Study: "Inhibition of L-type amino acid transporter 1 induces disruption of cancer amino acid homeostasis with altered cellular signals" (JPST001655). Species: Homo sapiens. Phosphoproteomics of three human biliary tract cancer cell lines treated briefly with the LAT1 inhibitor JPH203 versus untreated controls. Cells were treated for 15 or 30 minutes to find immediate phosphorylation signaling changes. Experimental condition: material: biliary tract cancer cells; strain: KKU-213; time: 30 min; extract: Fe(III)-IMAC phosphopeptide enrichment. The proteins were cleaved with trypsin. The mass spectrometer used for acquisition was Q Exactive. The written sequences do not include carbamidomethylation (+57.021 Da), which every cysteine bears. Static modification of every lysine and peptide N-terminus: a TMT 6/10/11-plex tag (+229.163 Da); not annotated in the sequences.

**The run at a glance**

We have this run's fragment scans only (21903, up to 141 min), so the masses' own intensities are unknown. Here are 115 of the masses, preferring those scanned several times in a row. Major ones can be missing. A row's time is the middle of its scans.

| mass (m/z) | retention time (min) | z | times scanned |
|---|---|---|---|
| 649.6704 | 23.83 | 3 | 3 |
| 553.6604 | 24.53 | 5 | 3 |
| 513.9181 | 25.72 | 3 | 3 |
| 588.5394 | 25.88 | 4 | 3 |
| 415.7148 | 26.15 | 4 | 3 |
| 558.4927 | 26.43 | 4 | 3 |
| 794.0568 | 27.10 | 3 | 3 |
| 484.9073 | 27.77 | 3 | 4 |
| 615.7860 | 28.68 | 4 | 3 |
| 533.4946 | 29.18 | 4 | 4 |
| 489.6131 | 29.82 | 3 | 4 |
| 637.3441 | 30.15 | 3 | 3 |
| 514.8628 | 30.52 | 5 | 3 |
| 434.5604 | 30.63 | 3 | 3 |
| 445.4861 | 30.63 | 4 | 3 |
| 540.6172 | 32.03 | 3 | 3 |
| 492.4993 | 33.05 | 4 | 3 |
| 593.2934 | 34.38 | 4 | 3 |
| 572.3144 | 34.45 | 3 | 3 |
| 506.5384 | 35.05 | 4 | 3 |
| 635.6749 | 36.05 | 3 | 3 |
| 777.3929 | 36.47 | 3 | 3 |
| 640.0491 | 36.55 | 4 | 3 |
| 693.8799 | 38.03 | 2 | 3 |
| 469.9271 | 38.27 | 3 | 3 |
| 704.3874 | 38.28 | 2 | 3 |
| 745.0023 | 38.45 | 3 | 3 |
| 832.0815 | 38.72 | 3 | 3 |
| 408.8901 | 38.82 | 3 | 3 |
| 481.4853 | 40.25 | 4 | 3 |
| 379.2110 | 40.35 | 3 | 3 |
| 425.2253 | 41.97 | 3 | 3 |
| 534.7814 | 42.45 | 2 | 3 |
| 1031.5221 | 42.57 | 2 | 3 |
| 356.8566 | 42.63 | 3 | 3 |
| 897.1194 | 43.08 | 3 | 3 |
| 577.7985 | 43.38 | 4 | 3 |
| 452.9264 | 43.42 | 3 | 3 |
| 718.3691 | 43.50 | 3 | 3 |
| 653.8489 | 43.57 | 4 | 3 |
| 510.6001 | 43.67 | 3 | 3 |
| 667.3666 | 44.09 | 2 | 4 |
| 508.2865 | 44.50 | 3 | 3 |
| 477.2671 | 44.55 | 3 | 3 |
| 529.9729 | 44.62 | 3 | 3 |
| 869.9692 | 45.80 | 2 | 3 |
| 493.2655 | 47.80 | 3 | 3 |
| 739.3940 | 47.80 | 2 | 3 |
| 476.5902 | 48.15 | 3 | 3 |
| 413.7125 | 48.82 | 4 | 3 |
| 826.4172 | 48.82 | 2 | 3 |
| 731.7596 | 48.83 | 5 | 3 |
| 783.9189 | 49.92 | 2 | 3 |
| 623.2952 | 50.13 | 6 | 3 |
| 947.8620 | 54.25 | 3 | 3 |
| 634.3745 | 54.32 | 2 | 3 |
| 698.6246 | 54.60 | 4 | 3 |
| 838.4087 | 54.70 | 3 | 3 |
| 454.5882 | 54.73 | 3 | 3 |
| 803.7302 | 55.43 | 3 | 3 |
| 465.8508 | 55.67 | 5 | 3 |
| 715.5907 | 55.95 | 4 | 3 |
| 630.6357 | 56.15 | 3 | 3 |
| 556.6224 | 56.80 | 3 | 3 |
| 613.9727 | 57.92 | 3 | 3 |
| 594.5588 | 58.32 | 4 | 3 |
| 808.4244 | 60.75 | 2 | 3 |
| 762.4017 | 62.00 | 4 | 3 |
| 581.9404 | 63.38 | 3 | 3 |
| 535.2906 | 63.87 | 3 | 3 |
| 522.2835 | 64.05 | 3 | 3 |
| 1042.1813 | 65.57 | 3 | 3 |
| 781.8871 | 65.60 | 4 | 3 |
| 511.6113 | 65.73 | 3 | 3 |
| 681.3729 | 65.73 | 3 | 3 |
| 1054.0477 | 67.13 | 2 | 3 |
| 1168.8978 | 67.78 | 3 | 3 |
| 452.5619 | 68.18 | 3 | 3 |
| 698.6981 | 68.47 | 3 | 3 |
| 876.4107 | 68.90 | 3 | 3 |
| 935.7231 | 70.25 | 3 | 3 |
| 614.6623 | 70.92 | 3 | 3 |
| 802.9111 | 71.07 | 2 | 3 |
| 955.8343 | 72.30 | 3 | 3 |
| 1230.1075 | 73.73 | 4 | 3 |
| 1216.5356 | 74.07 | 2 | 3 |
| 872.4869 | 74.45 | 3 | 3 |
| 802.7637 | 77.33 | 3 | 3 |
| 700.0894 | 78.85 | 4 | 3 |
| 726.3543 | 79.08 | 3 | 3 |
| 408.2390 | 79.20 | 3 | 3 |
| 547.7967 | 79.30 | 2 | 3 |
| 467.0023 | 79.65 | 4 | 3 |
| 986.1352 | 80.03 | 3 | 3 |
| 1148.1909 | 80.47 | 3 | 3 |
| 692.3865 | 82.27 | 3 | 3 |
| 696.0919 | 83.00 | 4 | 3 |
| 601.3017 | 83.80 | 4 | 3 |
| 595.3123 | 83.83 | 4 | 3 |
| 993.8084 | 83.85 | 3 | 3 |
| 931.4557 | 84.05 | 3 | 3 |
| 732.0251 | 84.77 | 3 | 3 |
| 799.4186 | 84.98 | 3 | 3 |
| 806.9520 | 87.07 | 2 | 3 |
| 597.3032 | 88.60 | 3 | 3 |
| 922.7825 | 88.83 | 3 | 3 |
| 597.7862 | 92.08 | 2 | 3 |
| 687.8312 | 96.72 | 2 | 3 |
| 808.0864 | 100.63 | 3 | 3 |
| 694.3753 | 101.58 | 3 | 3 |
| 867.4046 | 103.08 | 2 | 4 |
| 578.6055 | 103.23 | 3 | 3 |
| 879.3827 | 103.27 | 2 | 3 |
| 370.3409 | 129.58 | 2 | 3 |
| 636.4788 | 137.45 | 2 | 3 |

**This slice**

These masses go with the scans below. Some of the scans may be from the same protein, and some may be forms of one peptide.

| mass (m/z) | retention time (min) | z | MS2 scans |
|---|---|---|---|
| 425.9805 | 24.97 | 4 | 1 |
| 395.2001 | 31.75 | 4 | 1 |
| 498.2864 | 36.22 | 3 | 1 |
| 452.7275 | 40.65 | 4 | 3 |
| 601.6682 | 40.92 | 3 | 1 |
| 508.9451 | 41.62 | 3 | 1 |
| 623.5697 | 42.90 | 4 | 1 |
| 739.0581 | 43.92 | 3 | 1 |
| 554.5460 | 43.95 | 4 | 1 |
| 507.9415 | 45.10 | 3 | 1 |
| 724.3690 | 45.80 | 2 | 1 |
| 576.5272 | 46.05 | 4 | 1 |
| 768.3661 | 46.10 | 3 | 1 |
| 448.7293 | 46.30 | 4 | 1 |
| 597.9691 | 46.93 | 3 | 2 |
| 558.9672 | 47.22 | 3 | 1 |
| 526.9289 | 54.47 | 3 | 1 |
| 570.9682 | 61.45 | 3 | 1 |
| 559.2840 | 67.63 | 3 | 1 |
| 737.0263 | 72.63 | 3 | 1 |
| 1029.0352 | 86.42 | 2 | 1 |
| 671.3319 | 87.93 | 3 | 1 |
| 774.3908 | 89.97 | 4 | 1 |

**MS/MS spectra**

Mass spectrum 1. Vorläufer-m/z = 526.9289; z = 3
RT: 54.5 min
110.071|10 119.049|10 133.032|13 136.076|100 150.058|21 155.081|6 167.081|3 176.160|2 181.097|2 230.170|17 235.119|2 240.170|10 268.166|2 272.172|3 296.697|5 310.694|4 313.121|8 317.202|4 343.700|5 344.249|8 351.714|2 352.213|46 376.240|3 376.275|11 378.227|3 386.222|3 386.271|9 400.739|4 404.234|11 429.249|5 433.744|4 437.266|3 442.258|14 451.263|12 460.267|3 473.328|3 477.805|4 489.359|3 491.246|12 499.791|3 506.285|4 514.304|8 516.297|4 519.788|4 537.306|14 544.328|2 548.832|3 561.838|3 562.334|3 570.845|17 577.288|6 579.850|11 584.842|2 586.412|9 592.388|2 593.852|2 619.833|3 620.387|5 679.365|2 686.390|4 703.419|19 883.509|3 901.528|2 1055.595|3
Assigned peaks: y1 +M (150.058), y2 +Y (313.121), b1 +R (386.271), b3 +PH (620.387), b3++ (310.694), b8++ (577.288), b4-H3PO4 (703.419), b4-H3PO4++ (352.213), b5-H3PO4++ (400.739), b6-H3PO4 (901.528), b6-H3PO4++ (451.263), b6-H2O++ (491.246), b7-H3PO4++ (499.791), b8-H3PO4 (1055.595), b9-H3PO4++ (584.842), a3 (592.388), int(PG) (155.081), int(PH) (235.119), int(PGI) (268.166), H immonium (110.071), Y immonium (136.076), tag ion (230.170)
Candidates, best first: {"RPHT[+79.9663]PTPGIYM": "almost certain, 98%"}

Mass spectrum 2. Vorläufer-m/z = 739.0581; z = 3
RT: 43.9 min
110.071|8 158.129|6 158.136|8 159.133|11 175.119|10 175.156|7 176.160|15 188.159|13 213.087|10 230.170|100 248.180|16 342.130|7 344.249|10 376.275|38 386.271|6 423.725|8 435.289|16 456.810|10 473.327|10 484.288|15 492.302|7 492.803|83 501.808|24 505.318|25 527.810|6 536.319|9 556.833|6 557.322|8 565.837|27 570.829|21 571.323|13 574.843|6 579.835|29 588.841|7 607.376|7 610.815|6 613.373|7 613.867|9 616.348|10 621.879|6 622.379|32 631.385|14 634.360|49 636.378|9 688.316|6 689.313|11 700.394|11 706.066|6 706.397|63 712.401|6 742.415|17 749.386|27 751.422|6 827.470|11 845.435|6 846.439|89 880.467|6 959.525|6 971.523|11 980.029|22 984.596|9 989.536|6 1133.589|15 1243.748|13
Assigned peaks: y1 +K (376.275), y2 +E (505.318), y3 +E (634.360), y4 +D (749.386), y5 +P (846.439), y5++ (423.725), y6 +I (959.525), y8 +SS (1133.589), b1 +R (386.271), y3-H2O (616.348), b4-H3PO4++ (435.289), b5-H3PO4 (984.596), b5-H3PO4++ (492.803), b6-H3PO4++ (536.319), b7-H3PO4++ (579.835), b8-H3PO4++ (636.378), b10-H3PO4++ (742.415), parent-H3PO4+++ (706.397), int(PD) (213.087), int(PDE) (342.130), tag ion (230.170)
Candidates, best first: {"RKGS[+79.9663]DSSIPDEEK": "almost certain, 98%"}

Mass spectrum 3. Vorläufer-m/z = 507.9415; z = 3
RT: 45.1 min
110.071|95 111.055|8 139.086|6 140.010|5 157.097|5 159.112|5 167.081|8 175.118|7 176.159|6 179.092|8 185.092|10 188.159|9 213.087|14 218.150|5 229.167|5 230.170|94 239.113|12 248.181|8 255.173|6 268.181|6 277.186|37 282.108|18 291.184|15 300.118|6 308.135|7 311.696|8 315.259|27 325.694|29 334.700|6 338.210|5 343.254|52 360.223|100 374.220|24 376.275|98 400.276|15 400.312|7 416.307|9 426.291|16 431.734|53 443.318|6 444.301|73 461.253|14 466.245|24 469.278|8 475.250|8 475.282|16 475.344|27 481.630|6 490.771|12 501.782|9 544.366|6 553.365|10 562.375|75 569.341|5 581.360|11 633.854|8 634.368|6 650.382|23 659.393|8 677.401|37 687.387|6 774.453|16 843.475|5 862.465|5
Assigned peaks: y1 +K (376.275), y2 +V (475.344), y3 +S (562.375), y4 +D (677.401), y5 +P (774.453), b1 +I (343.254), b2 +T (444.301), b3 +H (581.360), b3++ (291.184), y3-H2O (544.366), y4-H2O (659.393), y6-H3PO4 (843.475), y7-H3PO4++ (490.771), b2-H2O (426.291), b4-H3PO4 (650.382), b4-H3PO4++ (325.694), b5-H3PO4++ (374.220), b6-H3PO4 (862.465), b6-H3PO4++ (431.734), b7-H3PO4++ (475.250), a1 (315.259), a2 (416.307), a3 (553.365), parent-H3PO4+++ (475.282), int(PD-CO) (185.092), int(PD) (213.087), int(TH) (239.113), int(PDS-H2O) (282.108), int(PDS) (300.118), H immonium (110.071), tag ion (230.170)
Candidates, best first: {"ITHS[+79.9663]PDSVK": "almost certain, 99%"}

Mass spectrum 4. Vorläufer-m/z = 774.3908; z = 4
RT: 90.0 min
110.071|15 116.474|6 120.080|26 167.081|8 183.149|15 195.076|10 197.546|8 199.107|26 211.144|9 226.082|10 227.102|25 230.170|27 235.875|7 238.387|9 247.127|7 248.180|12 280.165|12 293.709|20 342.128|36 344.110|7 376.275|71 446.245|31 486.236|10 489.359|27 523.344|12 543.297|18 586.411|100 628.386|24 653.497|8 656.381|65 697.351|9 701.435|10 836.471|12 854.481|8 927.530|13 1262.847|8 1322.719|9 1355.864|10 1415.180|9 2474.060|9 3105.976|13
Assigned peaks: y1 +K (376.275), y2 +I (489.359), y3 +P (586.411), y3++ (293.709), y4 +D (701.435), y6 +PE (927.530), b2 +SE (446.245), b3 +P (543.297), b4 +L (656.381), b6 +PT (854.481), b6-H2O (836.471), a4 (628.386), int(PL-CO) (183.149), int(PT) (199.107), int(PL) (211.144), int(EP) (227.102), int(PED) (342.128), F immonium (120.080), tag ion (230.170)
Candidates, best first: {"SEPLPTFNQFS[+79.9663]PISSPEPEDPIK": "about even, 45%", "SEPLPTFNQFSPISS[+79.9663]PEPEDPIK": "less likely, 35%", "SEPLPTFNQFSPIS[+79.9663]SPEPEDPIK": "less likely, 10%"}

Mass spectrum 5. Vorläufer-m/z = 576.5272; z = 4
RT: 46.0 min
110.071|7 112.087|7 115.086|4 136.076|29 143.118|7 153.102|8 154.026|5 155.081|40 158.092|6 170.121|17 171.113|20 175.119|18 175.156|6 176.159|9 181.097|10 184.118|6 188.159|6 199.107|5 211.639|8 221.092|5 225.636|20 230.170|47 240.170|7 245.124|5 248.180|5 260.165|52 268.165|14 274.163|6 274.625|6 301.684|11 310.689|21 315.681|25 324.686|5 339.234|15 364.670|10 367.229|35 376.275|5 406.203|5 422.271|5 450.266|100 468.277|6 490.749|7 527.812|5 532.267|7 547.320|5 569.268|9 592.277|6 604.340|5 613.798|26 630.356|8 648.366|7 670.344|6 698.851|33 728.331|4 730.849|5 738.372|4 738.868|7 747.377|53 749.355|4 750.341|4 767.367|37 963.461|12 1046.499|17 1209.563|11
Assigned peaks: y1 +R (175.119), y4 +GSS (406.203), y5 +Y (569.268), y7 +PT (767.367), y9++ +GR (490.749), y13++ (730.849), b1 +H (367.229), b1++ (184.118), b2++ +T[+79.9663] (274.625), y1-NH3 (158.092), y2-NH3 (245.124), y7-H2O (749.355), y7-NH3 (750.341), y9-NH3 (963.461), y13-CH4SO++ (698.851), b2-H3PO4 (450.266), b2-H3PO4++ (225.636), b3-H3PO4 (547.320), b3-H3PO4++ (274.163), b4-H3PO4 (648.366), b4-H2O (728.331), b4-H3PO4++ (324.686), b4-H2O++ (364.670), a1 (339.234), int(GI-CO) (143.118), int(PG) (155.081), int(GI) (171.113), int(PT-H2O) (181.097), int(PT) (199.107), int(YG) (221.092), int(PGI) (268.165), H immonium (110.071), R-NH3 immonium (112.087), Y immonium (136.076), tag ion (230.170)
Candidates, best first: {"HT[+79.9663]PTPGIYM[+15.9949]GRPTYGSSR": "highly likely, 95%"}

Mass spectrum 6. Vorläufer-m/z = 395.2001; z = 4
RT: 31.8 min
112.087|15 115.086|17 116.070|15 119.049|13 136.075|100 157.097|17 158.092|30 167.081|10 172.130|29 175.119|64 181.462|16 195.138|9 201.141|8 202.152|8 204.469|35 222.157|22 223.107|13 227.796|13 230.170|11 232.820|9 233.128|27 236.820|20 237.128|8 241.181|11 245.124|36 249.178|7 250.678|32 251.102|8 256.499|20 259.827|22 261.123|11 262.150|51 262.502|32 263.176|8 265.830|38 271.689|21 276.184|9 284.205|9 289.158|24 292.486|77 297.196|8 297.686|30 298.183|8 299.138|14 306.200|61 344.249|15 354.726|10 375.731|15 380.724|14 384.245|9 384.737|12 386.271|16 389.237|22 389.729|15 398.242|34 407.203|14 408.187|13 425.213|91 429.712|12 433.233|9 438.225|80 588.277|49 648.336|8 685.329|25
Assigned peaks: y1 +R (175.119), y2 +S (262.150), y3 +Y (425.213), y4 +Y (588.277), y5 +P (685.329), b1 +R (386.271), b2++ +R (271.689), b2+++ (181.462), b3+++ +S[+79.9663] (237.128), y1-NH3 (158.092), y2-NH3 (245.124), y3-H2O (407.203), y3-NH3 (408.187), b2-NH3++ (263.176), b3-H3PO4++ (306.200), b4-H3PO4++ (354.726), b5-H3PO4++ (398.242), b5-H2O++ (438.225), int(YS-CO) (223.107), int(PY-CO) (233.128), int(YS) (251.102), int(PY) (261.123), R-NH3 immonium (112.087), Y immonium (136.075), tag ion (230.170)
Candidates, best first: {"RRS[+79.9663]PSPYYSR": "almost certain, 98%"}

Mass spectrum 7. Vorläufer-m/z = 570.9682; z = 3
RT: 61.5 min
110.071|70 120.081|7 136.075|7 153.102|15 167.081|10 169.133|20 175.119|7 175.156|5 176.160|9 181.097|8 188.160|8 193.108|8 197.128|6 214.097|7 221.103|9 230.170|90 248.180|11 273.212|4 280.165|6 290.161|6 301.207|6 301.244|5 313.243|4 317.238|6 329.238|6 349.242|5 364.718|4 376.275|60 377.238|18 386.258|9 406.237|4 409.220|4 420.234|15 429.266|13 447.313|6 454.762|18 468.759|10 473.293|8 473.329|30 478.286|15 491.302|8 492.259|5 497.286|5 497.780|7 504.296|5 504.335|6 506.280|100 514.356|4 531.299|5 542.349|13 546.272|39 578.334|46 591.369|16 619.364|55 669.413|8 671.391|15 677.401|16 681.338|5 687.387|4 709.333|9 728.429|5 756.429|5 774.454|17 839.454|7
Assigned peaks: y1 +K (376.275), y2 +D (491.302), y3 +S (578.334), y4 +V (677.401), y5 +P (774.454), b1 +F (377.238), b2 +E (506.280), b3 +I (619.364), b4 +H (756.429), y2-H2O (473.293), y7-H3PO4++ (497.780), b5-H3PO4 (839.454), b5-H3PO4++ (420.234), b6-H3PO4++ (468.759), a1 (349.242), a2 (478.286), a3 (591.369), a4 (728.429), int(PV-CO) (169.133), int(PV) (197.128), H immonium (110.071), F immonium (120.081), tag ion (230.170)
Candidates, best first: {"FEIHT[+79.9663]PVSDK": "almost certain, 99%"}

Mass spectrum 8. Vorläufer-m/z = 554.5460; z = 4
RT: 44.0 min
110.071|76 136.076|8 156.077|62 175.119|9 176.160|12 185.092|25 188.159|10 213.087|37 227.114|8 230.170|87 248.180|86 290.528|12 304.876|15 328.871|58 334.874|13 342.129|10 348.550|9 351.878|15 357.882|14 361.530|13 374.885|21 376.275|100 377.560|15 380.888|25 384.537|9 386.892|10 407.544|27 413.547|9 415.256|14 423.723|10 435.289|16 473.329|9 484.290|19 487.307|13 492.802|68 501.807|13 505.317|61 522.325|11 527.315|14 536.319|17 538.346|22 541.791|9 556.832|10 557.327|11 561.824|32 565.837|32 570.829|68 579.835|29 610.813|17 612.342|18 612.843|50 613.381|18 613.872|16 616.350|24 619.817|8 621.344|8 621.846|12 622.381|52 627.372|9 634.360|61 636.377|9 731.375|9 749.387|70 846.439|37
Same neutral mass as scan 2, at another charge and at about the same time. Recurring here: that scan's y1, y2, y3, y4, y5 and y5++.
Assigned peaks: y1 +K (376.275), y2 +E (505.317), y3 +E (634.360), y4 +D (749.387), y5 +P (846.439), y5++ (423.723), b5++ (541.791), b5+++ (361.530), y2-H2O (487.307), y3-H2O (616.350), y4-H2O (731.375), b4-H3PO4++ (435.289), b5-H3PO4++ (492.802), b6-H3PO4++ (536.319), b7-H3PO4++ (579.835), b7-H2O++ (619.817), b8-H3PO4++ (636.377), int(PDE) (342.129), tag ion (230.170)
Candidates, best first: {"RKGS[+79.9663]DSSIPDEEK": "almost certain, 98%"}

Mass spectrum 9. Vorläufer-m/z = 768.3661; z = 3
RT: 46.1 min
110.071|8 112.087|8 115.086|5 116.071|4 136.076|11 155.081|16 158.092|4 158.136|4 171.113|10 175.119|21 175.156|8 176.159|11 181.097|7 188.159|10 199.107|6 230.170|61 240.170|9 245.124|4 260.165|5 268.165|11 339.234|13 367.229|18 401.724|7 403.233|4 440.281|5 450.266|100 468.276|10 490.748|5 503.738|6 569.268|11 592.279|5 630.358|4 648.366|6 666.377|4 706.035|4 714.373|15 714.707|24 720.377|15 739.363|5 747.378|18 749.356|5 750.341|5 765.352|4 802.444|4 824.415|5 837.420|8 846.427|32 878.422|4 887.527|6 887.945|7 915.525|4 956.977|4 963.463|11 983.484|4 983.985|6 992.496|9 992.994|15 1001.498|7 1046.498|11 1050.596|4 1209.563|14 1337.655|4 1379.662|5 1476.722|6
The same neutral mass as scan 5, at another charge and at about the same time. A modification may sit on another residue here, which would move the fragments between the two sites. Shared peaks include scan 5's b1, y1, y5 and y9++.
Assigned peaks: y1 +R (175.119), y5 (569.268), y9++ (490.748), b1 +H (367.229), b2 +T (468.276), y1-NH3 (158.092), y2-NH3 (245.124), y7-H2O (749.356), y7-NH3 (750.341), y9-NH3 (963.463), b2-H2O (450.266), b4-H3PO4 (648.366), b6-H3PO4 (802.444), b6-H3PO4++ (401.724), b7-H3PO4 (915.525), a1 (339.234), a2 (440.281), int(PGI) (268.165), H immonium (110.071), R-NH3 immonium (112.087), Y immonium (136.076), tag ion (230.170)
Candidates, best first: {"HTPT[+79.9663]PGIYM[+15.9949]GRPTYGSSR": "more likely than not, 70%", "HT[+79.9663]PTPGIYM[+15.9949]GRPTYGSSR": "less likely, 15%"}

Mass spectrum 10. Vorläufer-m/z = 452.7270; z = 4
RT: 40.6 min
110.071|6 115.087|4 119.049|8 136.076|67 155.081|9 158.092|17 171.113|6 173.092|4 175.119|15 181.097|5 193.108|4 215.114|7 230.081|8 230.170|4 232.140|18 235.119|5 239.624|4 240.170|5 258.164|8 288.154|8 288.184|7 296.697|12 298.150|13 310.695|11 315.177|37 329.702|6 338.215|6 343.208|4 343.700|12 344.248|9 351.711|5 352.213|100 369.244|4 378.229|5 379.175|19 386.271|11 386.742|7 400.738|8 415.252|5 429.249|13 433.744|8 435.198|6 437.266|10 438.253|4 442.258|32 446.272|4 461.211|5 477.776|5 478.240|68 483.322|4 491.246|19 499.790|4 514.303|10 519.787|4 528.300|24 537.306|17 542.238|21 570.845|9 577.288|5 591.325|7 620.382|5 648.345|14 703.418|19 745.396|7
Compared with scan 1, this peptide measures about 229.11 Da heavier. Shared peaks include that scan's b1, b3, b3++ and b8++. Shifted by that mass: that scan's y1 to 379.175 (y3 here), y2 to 542.238 (y4 here).
Assigned peaks: y1 +R (175.119), y2 +G (232.140), y3 +M[+15.9949] (379.175), y4 +Y (542.238), b1 +R (386.271), b2 +P (483.322), b3 +H (620.382), b3++ (310.695), b8++ (577.288), y1-NH3 (158.092), y2-NH3 (215.114), y3-CH4SO (315.177), y4-CH4SO (478.240), y5-CH4SO (591.325), y6-CH4SO (648.345), y7-CH4SO (745.396), b4-H3PO4 (703.418), b4-H3PO4++ (352.213), b5-H3PO4++ (400.738), b6-H2O++ (491.246), b7-H3PO4++ (499.790), b8-H3PO4++ (528.300), int(PG) (155.081), int(GI) (171.113), int(PH) (235.119), H immonium (110.071), Y immonium (136.076), tag ion (230.170)
Candidates, best first: {"RPHT[+79.9663]PTPGIYM[+15.9949]GR": "almost certain, 99%"}

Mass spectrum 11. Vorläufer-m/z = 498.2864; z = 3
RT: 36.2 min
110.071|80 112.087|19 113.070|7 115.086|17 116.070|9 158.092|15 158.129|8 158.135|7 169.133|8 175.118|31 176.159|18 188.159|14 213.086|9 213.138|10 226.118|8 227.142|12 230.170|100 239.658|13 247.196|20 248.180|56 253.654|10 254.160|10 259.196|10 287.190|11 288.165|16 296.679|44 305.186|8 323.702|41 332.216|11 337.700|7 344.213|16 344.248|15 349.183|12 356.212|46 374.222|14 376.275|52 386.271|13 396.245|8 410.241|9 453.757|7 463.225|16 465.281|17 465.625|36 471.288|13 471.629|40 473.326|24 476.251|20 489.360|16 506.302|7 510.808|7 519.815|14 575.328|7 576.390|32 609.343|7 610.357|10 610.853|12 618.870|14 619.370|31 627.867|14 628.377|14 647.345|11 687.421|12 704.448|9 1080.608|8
Assigned peaks: y1 +K (376.275), y2 +I (489.360), y3 +S (576.390), y4 +Q (704.448), b1 +R (386.271), y4-NH3 (687.421), y4-NH3++ (344.213), b2-NH3 (506.302), b2-NH3++ (253.654), b3-H3PO4++ (296.679), b5-H3PO4++ (410.241), b6-H3PO4++ (453.757), parent-H3PO4+++ (465.625), H immonium (110.071), R-NH3 immonium (112.087), tag ion (230.170)
Candidates, best first: {"RHS[+79.9663]VQSIK": "almost certain, 99%"}

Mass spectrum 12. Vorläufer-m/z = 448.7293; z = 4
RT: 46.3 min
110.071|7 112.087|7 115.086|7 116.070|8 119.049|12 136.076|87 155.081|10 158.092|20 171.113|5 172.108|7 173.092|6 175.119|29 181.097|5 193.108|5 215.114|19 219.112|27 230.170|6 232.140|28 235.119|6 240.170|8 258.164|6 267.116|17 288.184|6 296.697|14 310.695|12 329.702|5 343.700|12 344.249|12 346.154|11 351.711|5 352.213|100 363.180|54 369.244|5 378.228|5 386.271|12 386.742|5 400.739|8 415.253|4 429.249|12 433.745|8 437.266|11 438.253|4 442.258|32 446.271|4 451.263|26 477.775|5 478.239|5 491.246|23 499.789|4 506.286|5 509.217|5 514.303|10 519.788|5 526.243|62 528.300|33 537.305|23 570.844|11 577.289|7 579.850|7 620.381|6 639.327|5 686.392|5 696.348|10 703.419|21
Compared with scan 10, this peptide measures about 15.99 Da lighter. Shared peaks include that scan's b1, b3, b3++, b8++, y1 and y2. Shifted by that mass: that scan's y3 to 363.180, y4 to 526.243.
Assigned peaks: y1 +R (175.119), y2 +G (232.140), y3 +M (363.180), y4 +Y (526.243), y5 +I (639.327), y6 +G (696.348), b1 +R (386.271), b3 +PH (620.381), b3++ (310.695), b8++ (577.289), y1-NH3 (158.092), y2-NH3 (215.114), y3-NH3 (346.154), y4-NH3 (509.217), b4-H3PO4 (703.419), b4-H3PO4++ (352.213), b5-H3PO4++ (400.739), b6-H3PO4++ (451.263), b6-H2O++ (491.246), b7-H3PO4++ (499.789), b8-H3PO4++ (528.300), int(PG) (155.081), int(GI) (171.113), int(PH) (235.119), H immonium (110.071), R-NH3 immonium (112.087), Y immonium (136.076), tag ion (230.170)
Candidates, best first: {"RPHT[+79.9663]PTPGIYMGR": "almost certain, 99%"}

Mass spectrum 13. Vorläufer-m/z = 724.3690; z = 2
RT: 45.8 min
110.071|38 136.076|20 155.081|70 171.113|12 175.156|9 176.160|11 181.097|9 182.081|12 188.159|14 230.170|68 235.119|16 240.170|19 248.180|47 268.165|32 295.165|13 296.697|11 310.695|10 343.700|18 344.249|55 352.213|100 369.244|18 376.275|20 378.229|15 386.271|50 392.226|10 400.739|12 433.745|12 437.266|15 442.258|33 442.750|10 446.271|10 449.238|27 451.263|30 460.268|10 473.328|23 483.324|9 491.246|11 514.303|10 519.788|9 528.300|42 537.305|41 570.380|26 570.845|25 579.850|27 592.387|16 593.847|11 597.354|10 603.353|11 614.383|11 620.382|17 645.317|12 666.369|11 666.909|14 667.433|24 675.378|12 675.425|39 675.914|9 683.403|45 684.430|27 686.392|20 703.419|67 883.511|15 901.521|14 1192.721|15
Against scan 1, this peptide measures about 131.04 Da lighter. Shared peaks include scan 1's b1 and b3. Moved by the same mass: scan 1's y2 to 182.081 (y1 here).
Assigned peaks: y1 +Y (182.081), y2 +I (295.165), y4 +PG (449.238), b1 +R (386.271), b2 +P (483.324), b3 +H (620.382), b3-NH3 (603.353), b4-H3PO4 (703.419), b5-H3PO4++ (400.739), b6-H3PO4 (901.521), b6-H3PO4++ (451.263), b6-H2O++ (491.246), b8-H3PO4++ (528.300), a3 (592.387), parent-H3PO4++ (675.378), int(PGI) (268.165), H immonium (110.071), Y immonium (136.076), tag ion (230.170)
Candidates, best first: {"RPHT[+79.9663]PTPGIY": "almost certain, 99%"}

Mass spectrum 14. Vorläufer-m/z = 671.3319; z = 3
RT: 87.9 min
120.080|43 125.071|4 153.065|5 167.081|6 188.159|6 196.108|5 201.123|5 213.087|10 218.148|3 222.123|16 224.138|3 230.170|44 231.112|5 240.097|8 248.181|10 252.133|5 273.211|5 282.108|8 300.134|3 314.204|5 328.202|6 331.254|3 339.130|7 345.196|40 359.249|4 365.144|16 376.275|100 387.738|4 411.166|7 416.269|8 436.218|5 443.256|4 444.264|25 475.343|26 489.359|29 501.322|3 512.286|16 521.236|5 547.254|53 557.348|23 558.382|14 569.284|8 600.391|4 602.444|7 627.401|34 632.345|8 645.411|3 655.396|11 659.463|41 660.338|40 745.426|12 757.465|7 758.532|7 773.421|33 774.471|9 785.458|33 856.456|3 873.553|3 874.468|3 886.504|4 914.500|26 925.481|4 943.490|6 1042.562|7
Assigned peaks: y1 +K (376.275), y2 +V (475.343), b1 +D (345.196), b2 +V (444.264), b3 +L (557.348), b5 +DI (785.458), b6 +E (914.500), b7 +Q (1042.562), y1-NH3 (359.249), y3-H3PO4 (558.382), a2 (416.269), a5 (757.465), a6 (886.504), F immonium (120.080), tag ion (230.170)
Candidates, best first: {"DVLDIEQFS[+79.9663]T[+79.9663]VK": "almost certain, 99%"}

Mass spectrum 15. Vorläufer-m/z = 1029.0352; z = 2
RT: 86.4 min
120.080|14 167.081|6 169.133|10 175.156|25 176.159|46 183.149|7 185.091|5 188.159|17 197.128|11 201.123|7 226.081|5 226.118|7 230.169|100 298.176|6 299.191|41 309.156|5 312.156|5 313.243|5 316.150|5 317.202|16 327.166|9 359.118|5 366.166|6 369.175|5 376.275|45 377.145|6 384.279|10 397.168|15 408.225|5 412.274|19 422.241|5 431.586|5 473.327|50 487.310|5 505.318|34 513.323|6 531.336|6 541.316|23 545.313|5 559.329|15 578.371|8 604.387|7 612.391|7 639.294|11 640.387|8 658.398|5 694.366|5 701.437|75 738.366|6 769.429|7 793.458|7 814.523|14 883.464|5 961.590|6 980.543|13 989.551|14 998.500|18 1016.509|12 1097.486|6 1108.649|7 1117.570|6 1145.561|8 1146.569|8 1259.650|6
Assigned peaks: y1 +K (376.275), y2 +E (505.318), y3 +V (604.387), y4 +P (701.437), y5 +L (814.523), y6 +F (961.590), b1 +S[+79.9663] (397.168), b3 +IE (639.294), b4 +V (738.366), y2-H2O (487.310), b2-H3PO4 (412.274), b3-H3PO4 (541.316), b4-H3PO4 (640.387), b5-H3PO4 (769.429), b6-H3PO4 (883.464), b7-H3PO4 (998.500), b8-H3PO4 (1145.561), a1 (369.175), int(END) (359.118), int(NDF) (377.145), F immonium (120.080), tag ion (230.169), b8-H3PO4 isotope (1146.569)
Candidates, best first: {"S[+79.9663]IEVENDFLPVEK": "almost certain, 99%"}

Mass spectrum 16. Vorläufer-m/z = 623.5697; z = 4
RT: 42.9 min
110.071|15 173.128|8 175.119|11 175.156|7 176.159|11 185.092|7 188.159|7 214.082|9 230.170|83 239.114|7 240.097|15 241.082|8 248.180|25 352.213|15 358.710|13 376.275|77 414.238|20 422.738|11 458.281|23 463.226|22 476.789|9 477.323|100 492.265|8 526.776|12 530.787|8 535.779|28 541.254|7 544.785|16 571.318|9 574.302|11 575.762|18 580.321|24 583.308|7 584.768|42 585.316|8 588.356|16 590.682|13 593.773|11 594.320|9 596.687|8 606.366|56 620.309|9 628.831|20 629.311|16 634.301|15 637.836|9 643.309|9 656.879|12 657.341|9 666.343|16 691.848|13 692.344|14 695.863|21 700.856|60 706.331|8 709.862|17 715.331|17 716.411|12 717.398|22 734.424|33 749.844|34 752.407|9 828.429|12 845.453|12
Assigned peaks: y1 +K (376.275), y2 +T (477.323), y3 +E (606.366), y4 +Q (734.424), b5++ (463.226), b8++ +SSS (593.773), b9++ +V (643.309), b11++ +SG (715.331), y3-H2O (588.356), y4-H2O (716.411), y4-NH3 (717.398), y4-H2O++ (358.710), y5-NH3 (845.453), y5-H2O++ (422.738), b3-NH3 (692.344), b5-H3PO4++ (414.238), b7-H2O++ (541.254), b8-H3PO4++ (544.785), b8-H2O++ (584.768), b9-H3PO4++ (594.320), b9-H2O++ (634.301), b10-H3PO4++ (637.836), b11-H3PO4++ (666.343), b11-H2O++ (706.331), b12-H3PO4++ (709.862), b12-H2O++ (749.844), tag ion (230.170)
Candidates, best first: {"RRS[+79.9663]TDSSSVSGSLQQETK": "more likely than not, 70%", "RRST[+79.9663]DSSSVSGSLQQETK": "less likely, 25%"}

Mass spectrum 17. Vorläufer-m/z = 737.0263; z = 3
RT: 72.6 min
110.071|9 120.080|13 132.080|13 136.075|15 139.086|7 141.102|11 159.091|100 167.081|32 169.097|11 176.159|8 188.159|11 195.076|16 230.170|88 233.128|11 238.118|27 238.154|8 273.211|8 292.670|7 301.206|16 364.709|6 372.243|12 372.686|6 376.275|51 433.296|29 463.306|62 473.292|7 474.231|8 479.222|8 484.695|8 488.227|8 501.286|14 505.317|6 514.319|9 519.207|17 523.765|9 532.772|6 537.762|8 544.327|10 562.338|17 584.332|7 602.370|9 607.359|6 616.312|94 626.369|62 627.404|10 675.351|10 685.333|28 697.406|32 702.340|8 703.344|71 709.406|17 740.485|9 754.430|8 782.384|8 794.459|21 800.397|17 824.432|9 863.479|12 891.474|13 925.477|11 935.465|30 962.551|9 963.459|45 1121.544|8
Assigned peaks: y1 +K (376.275), y2 +S (463.306), y3 +Y (626.369), y4 +A (697.406), y5 +P (794.459), b1 +A (301.206), b2 +A (372.243), b3 +E (501.286), b4 +D (616.312), b5 +S (703.344), b6 +P (800.397), b7 +Y (963.459), y6-H3PO4 (863.479), y7-H3PO4 (962.551), b5-H2O (685.333), b6-H2O (782.384), a1 (273.211), a3 (473.292), a5 (675.351), a7 (935.465), int(PA-CO) (141.102), int(PA) (169.097), Y immonium (136.075), W immonium (159.091), tag ion (230.170)
Candidates, best first: {"AAEDSPYWVS[+79.9663]PAYSK": "almost certain, 99%"}

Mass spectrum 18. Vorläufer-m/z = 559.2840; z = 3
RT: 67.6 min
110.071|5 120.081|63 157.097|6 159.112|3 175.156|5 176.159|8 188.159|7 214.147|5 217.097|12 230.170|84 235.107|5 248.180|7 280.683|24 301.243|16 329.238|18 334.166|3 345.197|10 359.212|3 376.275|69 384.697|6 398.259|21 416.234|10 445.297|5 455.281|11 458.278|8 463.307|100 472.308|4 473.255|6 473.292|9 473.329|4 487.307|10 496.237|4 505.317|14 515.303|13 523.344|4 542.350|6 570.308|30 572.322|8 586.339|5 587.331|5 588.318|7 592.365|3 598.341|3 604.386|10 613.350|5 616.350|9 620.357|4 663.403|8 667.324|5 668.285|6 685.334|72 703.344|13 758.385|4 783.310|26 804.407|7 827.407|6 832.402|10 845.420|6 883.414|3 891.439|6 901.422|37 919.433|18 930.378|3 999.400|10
Assigned peaks: y1 +K (376.275), y2 +S (463.307), y3++ +P (280.683), b1 +V (329.238), b2 +S[+79.9663] (496.237), b4 +GD (668.285), b5 +D (783.310), b6 +F (930.378), y2-H2O (445.297), y3-H2O (542.350), b2-H3PO4 (398.259), b3-H3PO4 (455.281), b4-H3PO4 (570.308), b5-H3PO4 (685.334), b6-H3PO4 (832.402), b7-H3PO4 (919.433), b7-H2O (999.400), a1 (301.243), int(FS-H2O) (217.097), int(FS) (235.107), F immonium (120.081), tag ion (230.170)
Candidates, best first: {"VS[+79.9663]GDDFSVPSK": "almost certain, 99%"}

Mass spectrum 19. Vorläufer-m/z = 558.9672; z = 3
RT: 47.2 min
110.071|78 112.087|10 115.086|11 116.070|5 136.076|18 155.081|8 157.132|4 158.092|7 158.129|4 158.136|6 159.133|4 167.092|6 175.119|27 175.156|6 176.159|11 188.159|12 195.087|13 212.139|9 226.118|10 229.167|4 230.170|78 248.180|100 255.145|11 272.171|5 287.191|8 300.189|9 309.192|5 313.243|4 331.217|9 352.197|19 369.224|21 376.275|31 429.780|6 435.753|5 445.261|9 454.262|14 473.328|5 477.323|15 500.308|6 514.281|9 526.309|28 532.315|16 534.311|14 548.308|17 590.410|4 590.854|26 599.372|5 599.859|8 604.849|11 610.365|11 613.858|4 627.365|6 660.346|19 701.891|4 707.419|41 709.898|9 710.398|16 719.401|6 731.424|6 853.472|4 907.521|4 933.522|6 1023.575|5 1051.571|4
Assigned peaks: y1 +R (175.119), y2 +P (272.171), y3 +P (369.224), y6 +GAL (610.365), y7 +P (707.419), y10++ +LSR (532.315), b1 +T (331.217), b2 +N (445.261), y1-NH3 (158.092), y2-NH3 (255.145), y3-NH3 (352.197), y9-NH3 (933.522), b3-H3PO4 (514.281), b4-H3PO4 (627.365), b6-H3PO4++ (435.753), b9-H3PO4++ (548.308), b10-H3PO4++ (604.849), parent-H3PO4+++ (526.309), int(PGA) (226.118), R-NH3 immonium (112.087), tag ion (230.170)
Candidates, best first: {"TNS[+79.9663]LSRPGALPPR": "almost certain, 98%"}

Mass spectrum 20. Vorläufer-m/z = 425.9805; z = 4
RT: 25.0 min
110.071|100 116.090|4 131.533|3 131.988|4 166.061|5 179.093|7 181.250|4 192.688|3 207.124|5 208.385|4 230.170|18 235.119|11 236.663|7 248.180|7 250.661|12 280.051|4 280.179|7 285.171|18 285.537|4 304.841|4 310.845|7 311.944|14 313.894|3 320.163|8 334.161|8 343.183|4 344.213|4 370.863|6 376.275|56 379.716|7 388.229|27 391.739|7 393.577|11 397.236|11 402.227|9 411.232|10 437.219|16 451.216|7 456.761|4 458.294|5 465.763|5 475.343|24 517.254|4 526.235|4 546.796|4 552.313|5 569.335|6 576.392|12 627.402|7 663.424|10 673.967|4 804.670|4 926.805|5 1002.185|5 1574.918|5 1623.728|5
Assigned peaks: y1 +K (376.275), y2 +V (475.343), y3 +T (576.392), y4 +S (663.424), b1 +N (344.213), b2++ +R (250.661), b3++ +S[+79.9663] (334.161), b5++ +PH (451.216), y5-H2O++ (391.739), y8-H3PO4++ (552.313), b3-H3PO4 (569.335), b3-H3PO4++ (285.171), b5-H3PO4++ (402.227), int(PH-CO) (207.124), int(PH) (235.119), H immonium (110.071), tag ion (230.170)
Candidates, best first: {"NRS[+79.9663]PHHSTVK": "almost certain, 99%"}

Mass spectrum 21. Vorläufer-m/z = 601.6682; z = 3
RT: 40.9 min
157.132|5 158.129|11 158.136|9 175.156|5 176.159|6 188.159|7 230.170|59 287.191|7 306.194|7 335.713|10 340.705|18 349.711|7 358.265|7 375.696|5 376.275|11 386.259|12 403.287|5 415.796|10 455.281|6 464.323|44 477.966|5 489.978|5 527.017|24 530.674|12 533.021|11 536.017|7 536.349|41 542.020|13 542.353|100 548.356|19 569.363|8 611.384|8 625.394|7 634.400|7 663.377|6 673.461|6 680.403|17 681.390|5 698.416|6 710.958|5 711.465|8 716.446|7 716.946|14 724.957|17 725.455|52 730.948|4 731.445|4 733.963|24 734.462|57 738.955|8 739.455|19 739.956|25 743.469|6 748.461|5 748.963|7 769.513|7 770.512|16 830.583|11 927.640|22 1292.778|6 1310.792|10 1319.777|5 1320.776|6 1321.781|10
Assigned peaks: y1 +K (376.275), y3 +PK (830.583), y3++ (415.796), y4 +P (927.640), y4++ (464.323), b1 +G (287.191), b2 +V (386.259), b3-H3PO4 (455.281), b4-H3PO4 (611.384), b4-H3PO4++ (306.194), a2 (358.265), tag ion (230.170)
Candidates, best first: {"GVS[+79.9663]RS[+79.9663]PPKK": "almost certain, 99%"}

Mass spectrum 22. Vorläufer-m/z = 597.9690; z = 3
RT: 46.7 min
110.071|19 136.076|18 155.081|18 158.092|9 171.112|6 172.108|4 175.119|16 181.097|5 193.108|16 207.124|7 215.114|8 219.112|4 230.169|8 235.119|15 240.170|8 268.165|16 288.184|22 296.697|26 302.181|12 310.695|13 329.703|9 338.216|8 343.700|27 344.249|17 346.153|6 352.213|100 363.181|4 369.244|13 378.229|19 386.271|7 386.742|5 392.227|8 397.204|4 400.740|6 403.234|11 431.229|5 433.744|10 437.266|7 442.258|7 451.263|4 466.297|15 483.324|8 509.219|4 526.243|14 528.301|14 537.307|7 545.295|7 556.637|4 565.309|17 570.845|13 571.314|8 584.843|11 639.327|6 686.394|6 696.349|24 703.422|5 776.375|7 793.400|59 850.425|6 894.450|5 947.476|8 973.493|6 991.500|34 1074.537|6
Same neutral mass as scan 12, in a different charge state and at about the same time. Recurring here: scan 12's b1, b3++, y1, y3, y4, y5 and y6.
Assigned peaks: y1 +R (175.119), y3 +MG (363.181), y4 +Y (526.243), y5 +I (639.327), y6 +G (696.349), y7 +P (793.400), y7++ (397.204), y8 +T (894.450), y9 +P (991.500), b1 +R (386.271), b2 +P (483.324), b3++ +H (310.695), y1-NH3 (158.092), y2-NH3 (215.114), y3-NH3 (346.153), y4-NH3 (509.219), y7-NH3 (776.375), y9-H2O (973.493), y10-H3PO4 (1074.537), b2-NH3 (466.297), b3-NH3++ (302.181), b4-H3PO4 (703.422), b4-H3PO4++ (352.213), b5-H3PO4++ (400.740), b6-H3PO4++ (451.263), b8-H3PO4++ (528.301), b9-H3PO4++ (584.843), parent-H3PO4+++ (565.309), int(PG) (155.081), int(GI) (171.112), int(PH-CO) (207.124), int(PH) (235.119), int(PGI) (268.165), int(PGIY) (431.229), H immonium (110.071), Y immonium (136.076), tag ion (230.169)
Candidates, best first: {"RPHT[+79.9663]PTPGIYMGR": "almost certain, 99%"}

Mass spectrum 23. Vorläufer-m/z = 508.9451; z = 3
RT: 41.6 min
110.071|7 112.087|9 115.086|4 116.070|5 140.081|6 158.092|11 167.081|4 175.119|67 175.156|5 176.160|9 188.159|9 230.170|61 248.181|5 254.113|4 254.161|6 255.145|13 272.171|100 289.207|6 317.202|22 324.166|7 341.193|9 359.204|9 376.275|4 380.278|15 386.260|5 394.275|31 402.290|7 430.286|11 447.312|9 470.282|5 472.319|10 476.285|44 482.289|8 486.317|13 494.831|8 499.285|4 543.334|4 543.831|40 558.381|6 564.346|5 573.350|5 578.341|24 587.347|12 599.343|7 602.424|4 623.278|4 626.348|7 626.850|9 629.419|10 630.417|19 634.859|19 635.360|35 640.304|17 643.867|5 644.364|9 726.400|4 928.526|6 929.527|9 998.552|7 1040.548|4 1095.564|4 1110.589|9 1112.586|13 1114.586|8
Assigned peaks: y1 +R (175.119), y2 +P (272.171), b1 +S (317.202), b2 +I (430.286), b3++ +K (394.275), b5++ +PS (486.317), b6++ +D (543.831), y1-NH3 (158.092), y2-H2O (254.161), y2-NH3 (255.145), y3-H3PO4 (341.193), y6-H3PO4 (640.304), y7-H3PO4++ (499.285), b7-H3PO4++ (578.341), a1 (289.207), a2 (402.290), parent-H3PO4+++ (476.285), R-NH3 immonium (112.087), tag ion (230.170)
Candidates, best first: {"SIKPSDS[+79.9663]PR": "almost certain, 98%"}

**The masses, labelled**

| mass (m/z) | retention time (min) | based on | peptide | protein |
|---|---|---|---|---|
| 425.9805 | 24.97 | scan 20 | NRS[+79.9663]PHHSTVK | SNIP1 |
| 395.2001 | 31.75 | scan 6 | RRS[+79.9663]PSPYYSR | TRA2B (or a close relative) |
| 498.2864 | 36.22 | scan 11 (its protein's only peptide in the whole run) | RHS[+79.9663]VQSIK | FHOD3 (rests on one peptide) |
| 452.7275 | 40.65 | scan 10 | RPHT[+79.9663]PTPGIYM[+15.9949]GR | TRA2B |
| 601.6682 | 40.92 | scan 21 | GVS[+79.9663]RS[+79.9663]PPKK | SNIP1 |
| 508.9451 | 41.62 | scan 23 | SIKPSDS[+79.9663]PR | ZNF592 |
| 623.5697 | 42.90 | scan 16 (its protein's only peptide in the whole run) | RRS[+79.9663]TDSSSVSGSLQQETK (site uncertain) | CAAP1 (rests on one peptide) |
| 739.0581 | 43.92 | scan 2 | RKGS[+79.9663]DSSIPDEEK | JMJD1C |
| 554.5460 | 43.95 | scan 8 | RKGS[+79.9663]DSSIPDEEK | JMJD1C |
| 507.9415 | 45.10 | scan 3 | ITHS[+79.9663]PDSVK | JMJD1C |
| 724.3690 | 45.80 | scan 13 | RPHT[+79.9663]PTPGIY | TRA2B |
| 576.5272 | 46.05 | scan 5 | HT[+79.9663]PTPGIYM[+15.9949]GRPTYGSSR | TRA2B |
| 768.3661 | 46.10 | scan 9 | HTPT[+79.9663]PGIYM[+15.9949]GRPTYGSSR (site uncertain) | TRA2B |
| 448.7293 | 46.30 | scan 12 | RPHT[+79.9663]PTPGIYMGR | TRA2B |
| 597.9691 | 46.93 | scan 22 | RPHT[+79.9663]PTPGIYMGR | TRA2B |
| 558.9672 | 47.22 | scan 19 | TNS[+79.9663]LSRPGALPPR | SH3KBP1 |
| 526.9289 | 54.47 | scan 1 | RPHT[+79.9663]PTPGIYM | TRA2B |
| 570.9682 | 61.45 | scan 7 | FEIHT[+79.9663]PVSDK | TTF1 |
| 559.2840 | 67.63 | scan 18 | VS[+79.9663]GDDFSVPSK | TTF1 |
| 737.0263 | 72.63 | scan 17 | AAEDSPYWVS[+79.9663]PAYSK | WDR70 |
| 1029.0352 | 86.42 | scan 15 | S[+79.9663]IEVENDFLPVEK | SH3KBP1 |
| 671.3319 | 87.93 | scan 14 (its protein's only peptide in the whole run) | DVLDIEQFS[+79.9663]T[+79.9663]VK | GRK5 (or a close relative) (rests on one peptide) |
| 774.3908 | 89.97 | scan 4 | SEPLPTFNQFS[+79.9663]PISSPEPEDPIK (site uncertain) | ZNF592 |

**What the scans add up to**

- Scans 1, 5, 6, 9, 10, 12, 13 and 22: 5 peptides of Transformer-2 protein homolog beta (TRA2B, P62995). These scans cover residues 198-217 and 262-271 of its 288 residues. 1 of the peptides could also come from a close relative.
- Scans 2, 3 and 8: 2 peptides of Probable JmjC domain-containing histone demethylation protein 2C (JMJD1C, Q15652). These scans cover residues 314-326 and 649-657 of its 2540 residues.
- Scans 4 and 23: 2 peptides of Zinc finger protein 592 (ZNF592, Q92610). These scans cover residues 132-154 and 342-350 of its 1267 residues.
- Scans 7 and 18: 2 peptides of Transcription termination factor 1 (TTF1, Q15361). These scans cover residues 8-17 and 402-412 of its 905 residues.
- Scans 15 and 19: 2 peptides of SH3 domain-containing kinase-binding protein 1 (SH3KBP1, Q96B97). These scans cover residues 230-242 and 408-420 of its 665 residues.
- Scans 20 and 21: 2 peptides of Smad nuclear-interacting protein 1 (SNIP1, Q8TAD8). These scans cover residues 72-80 and 97-106 of its 396 residues.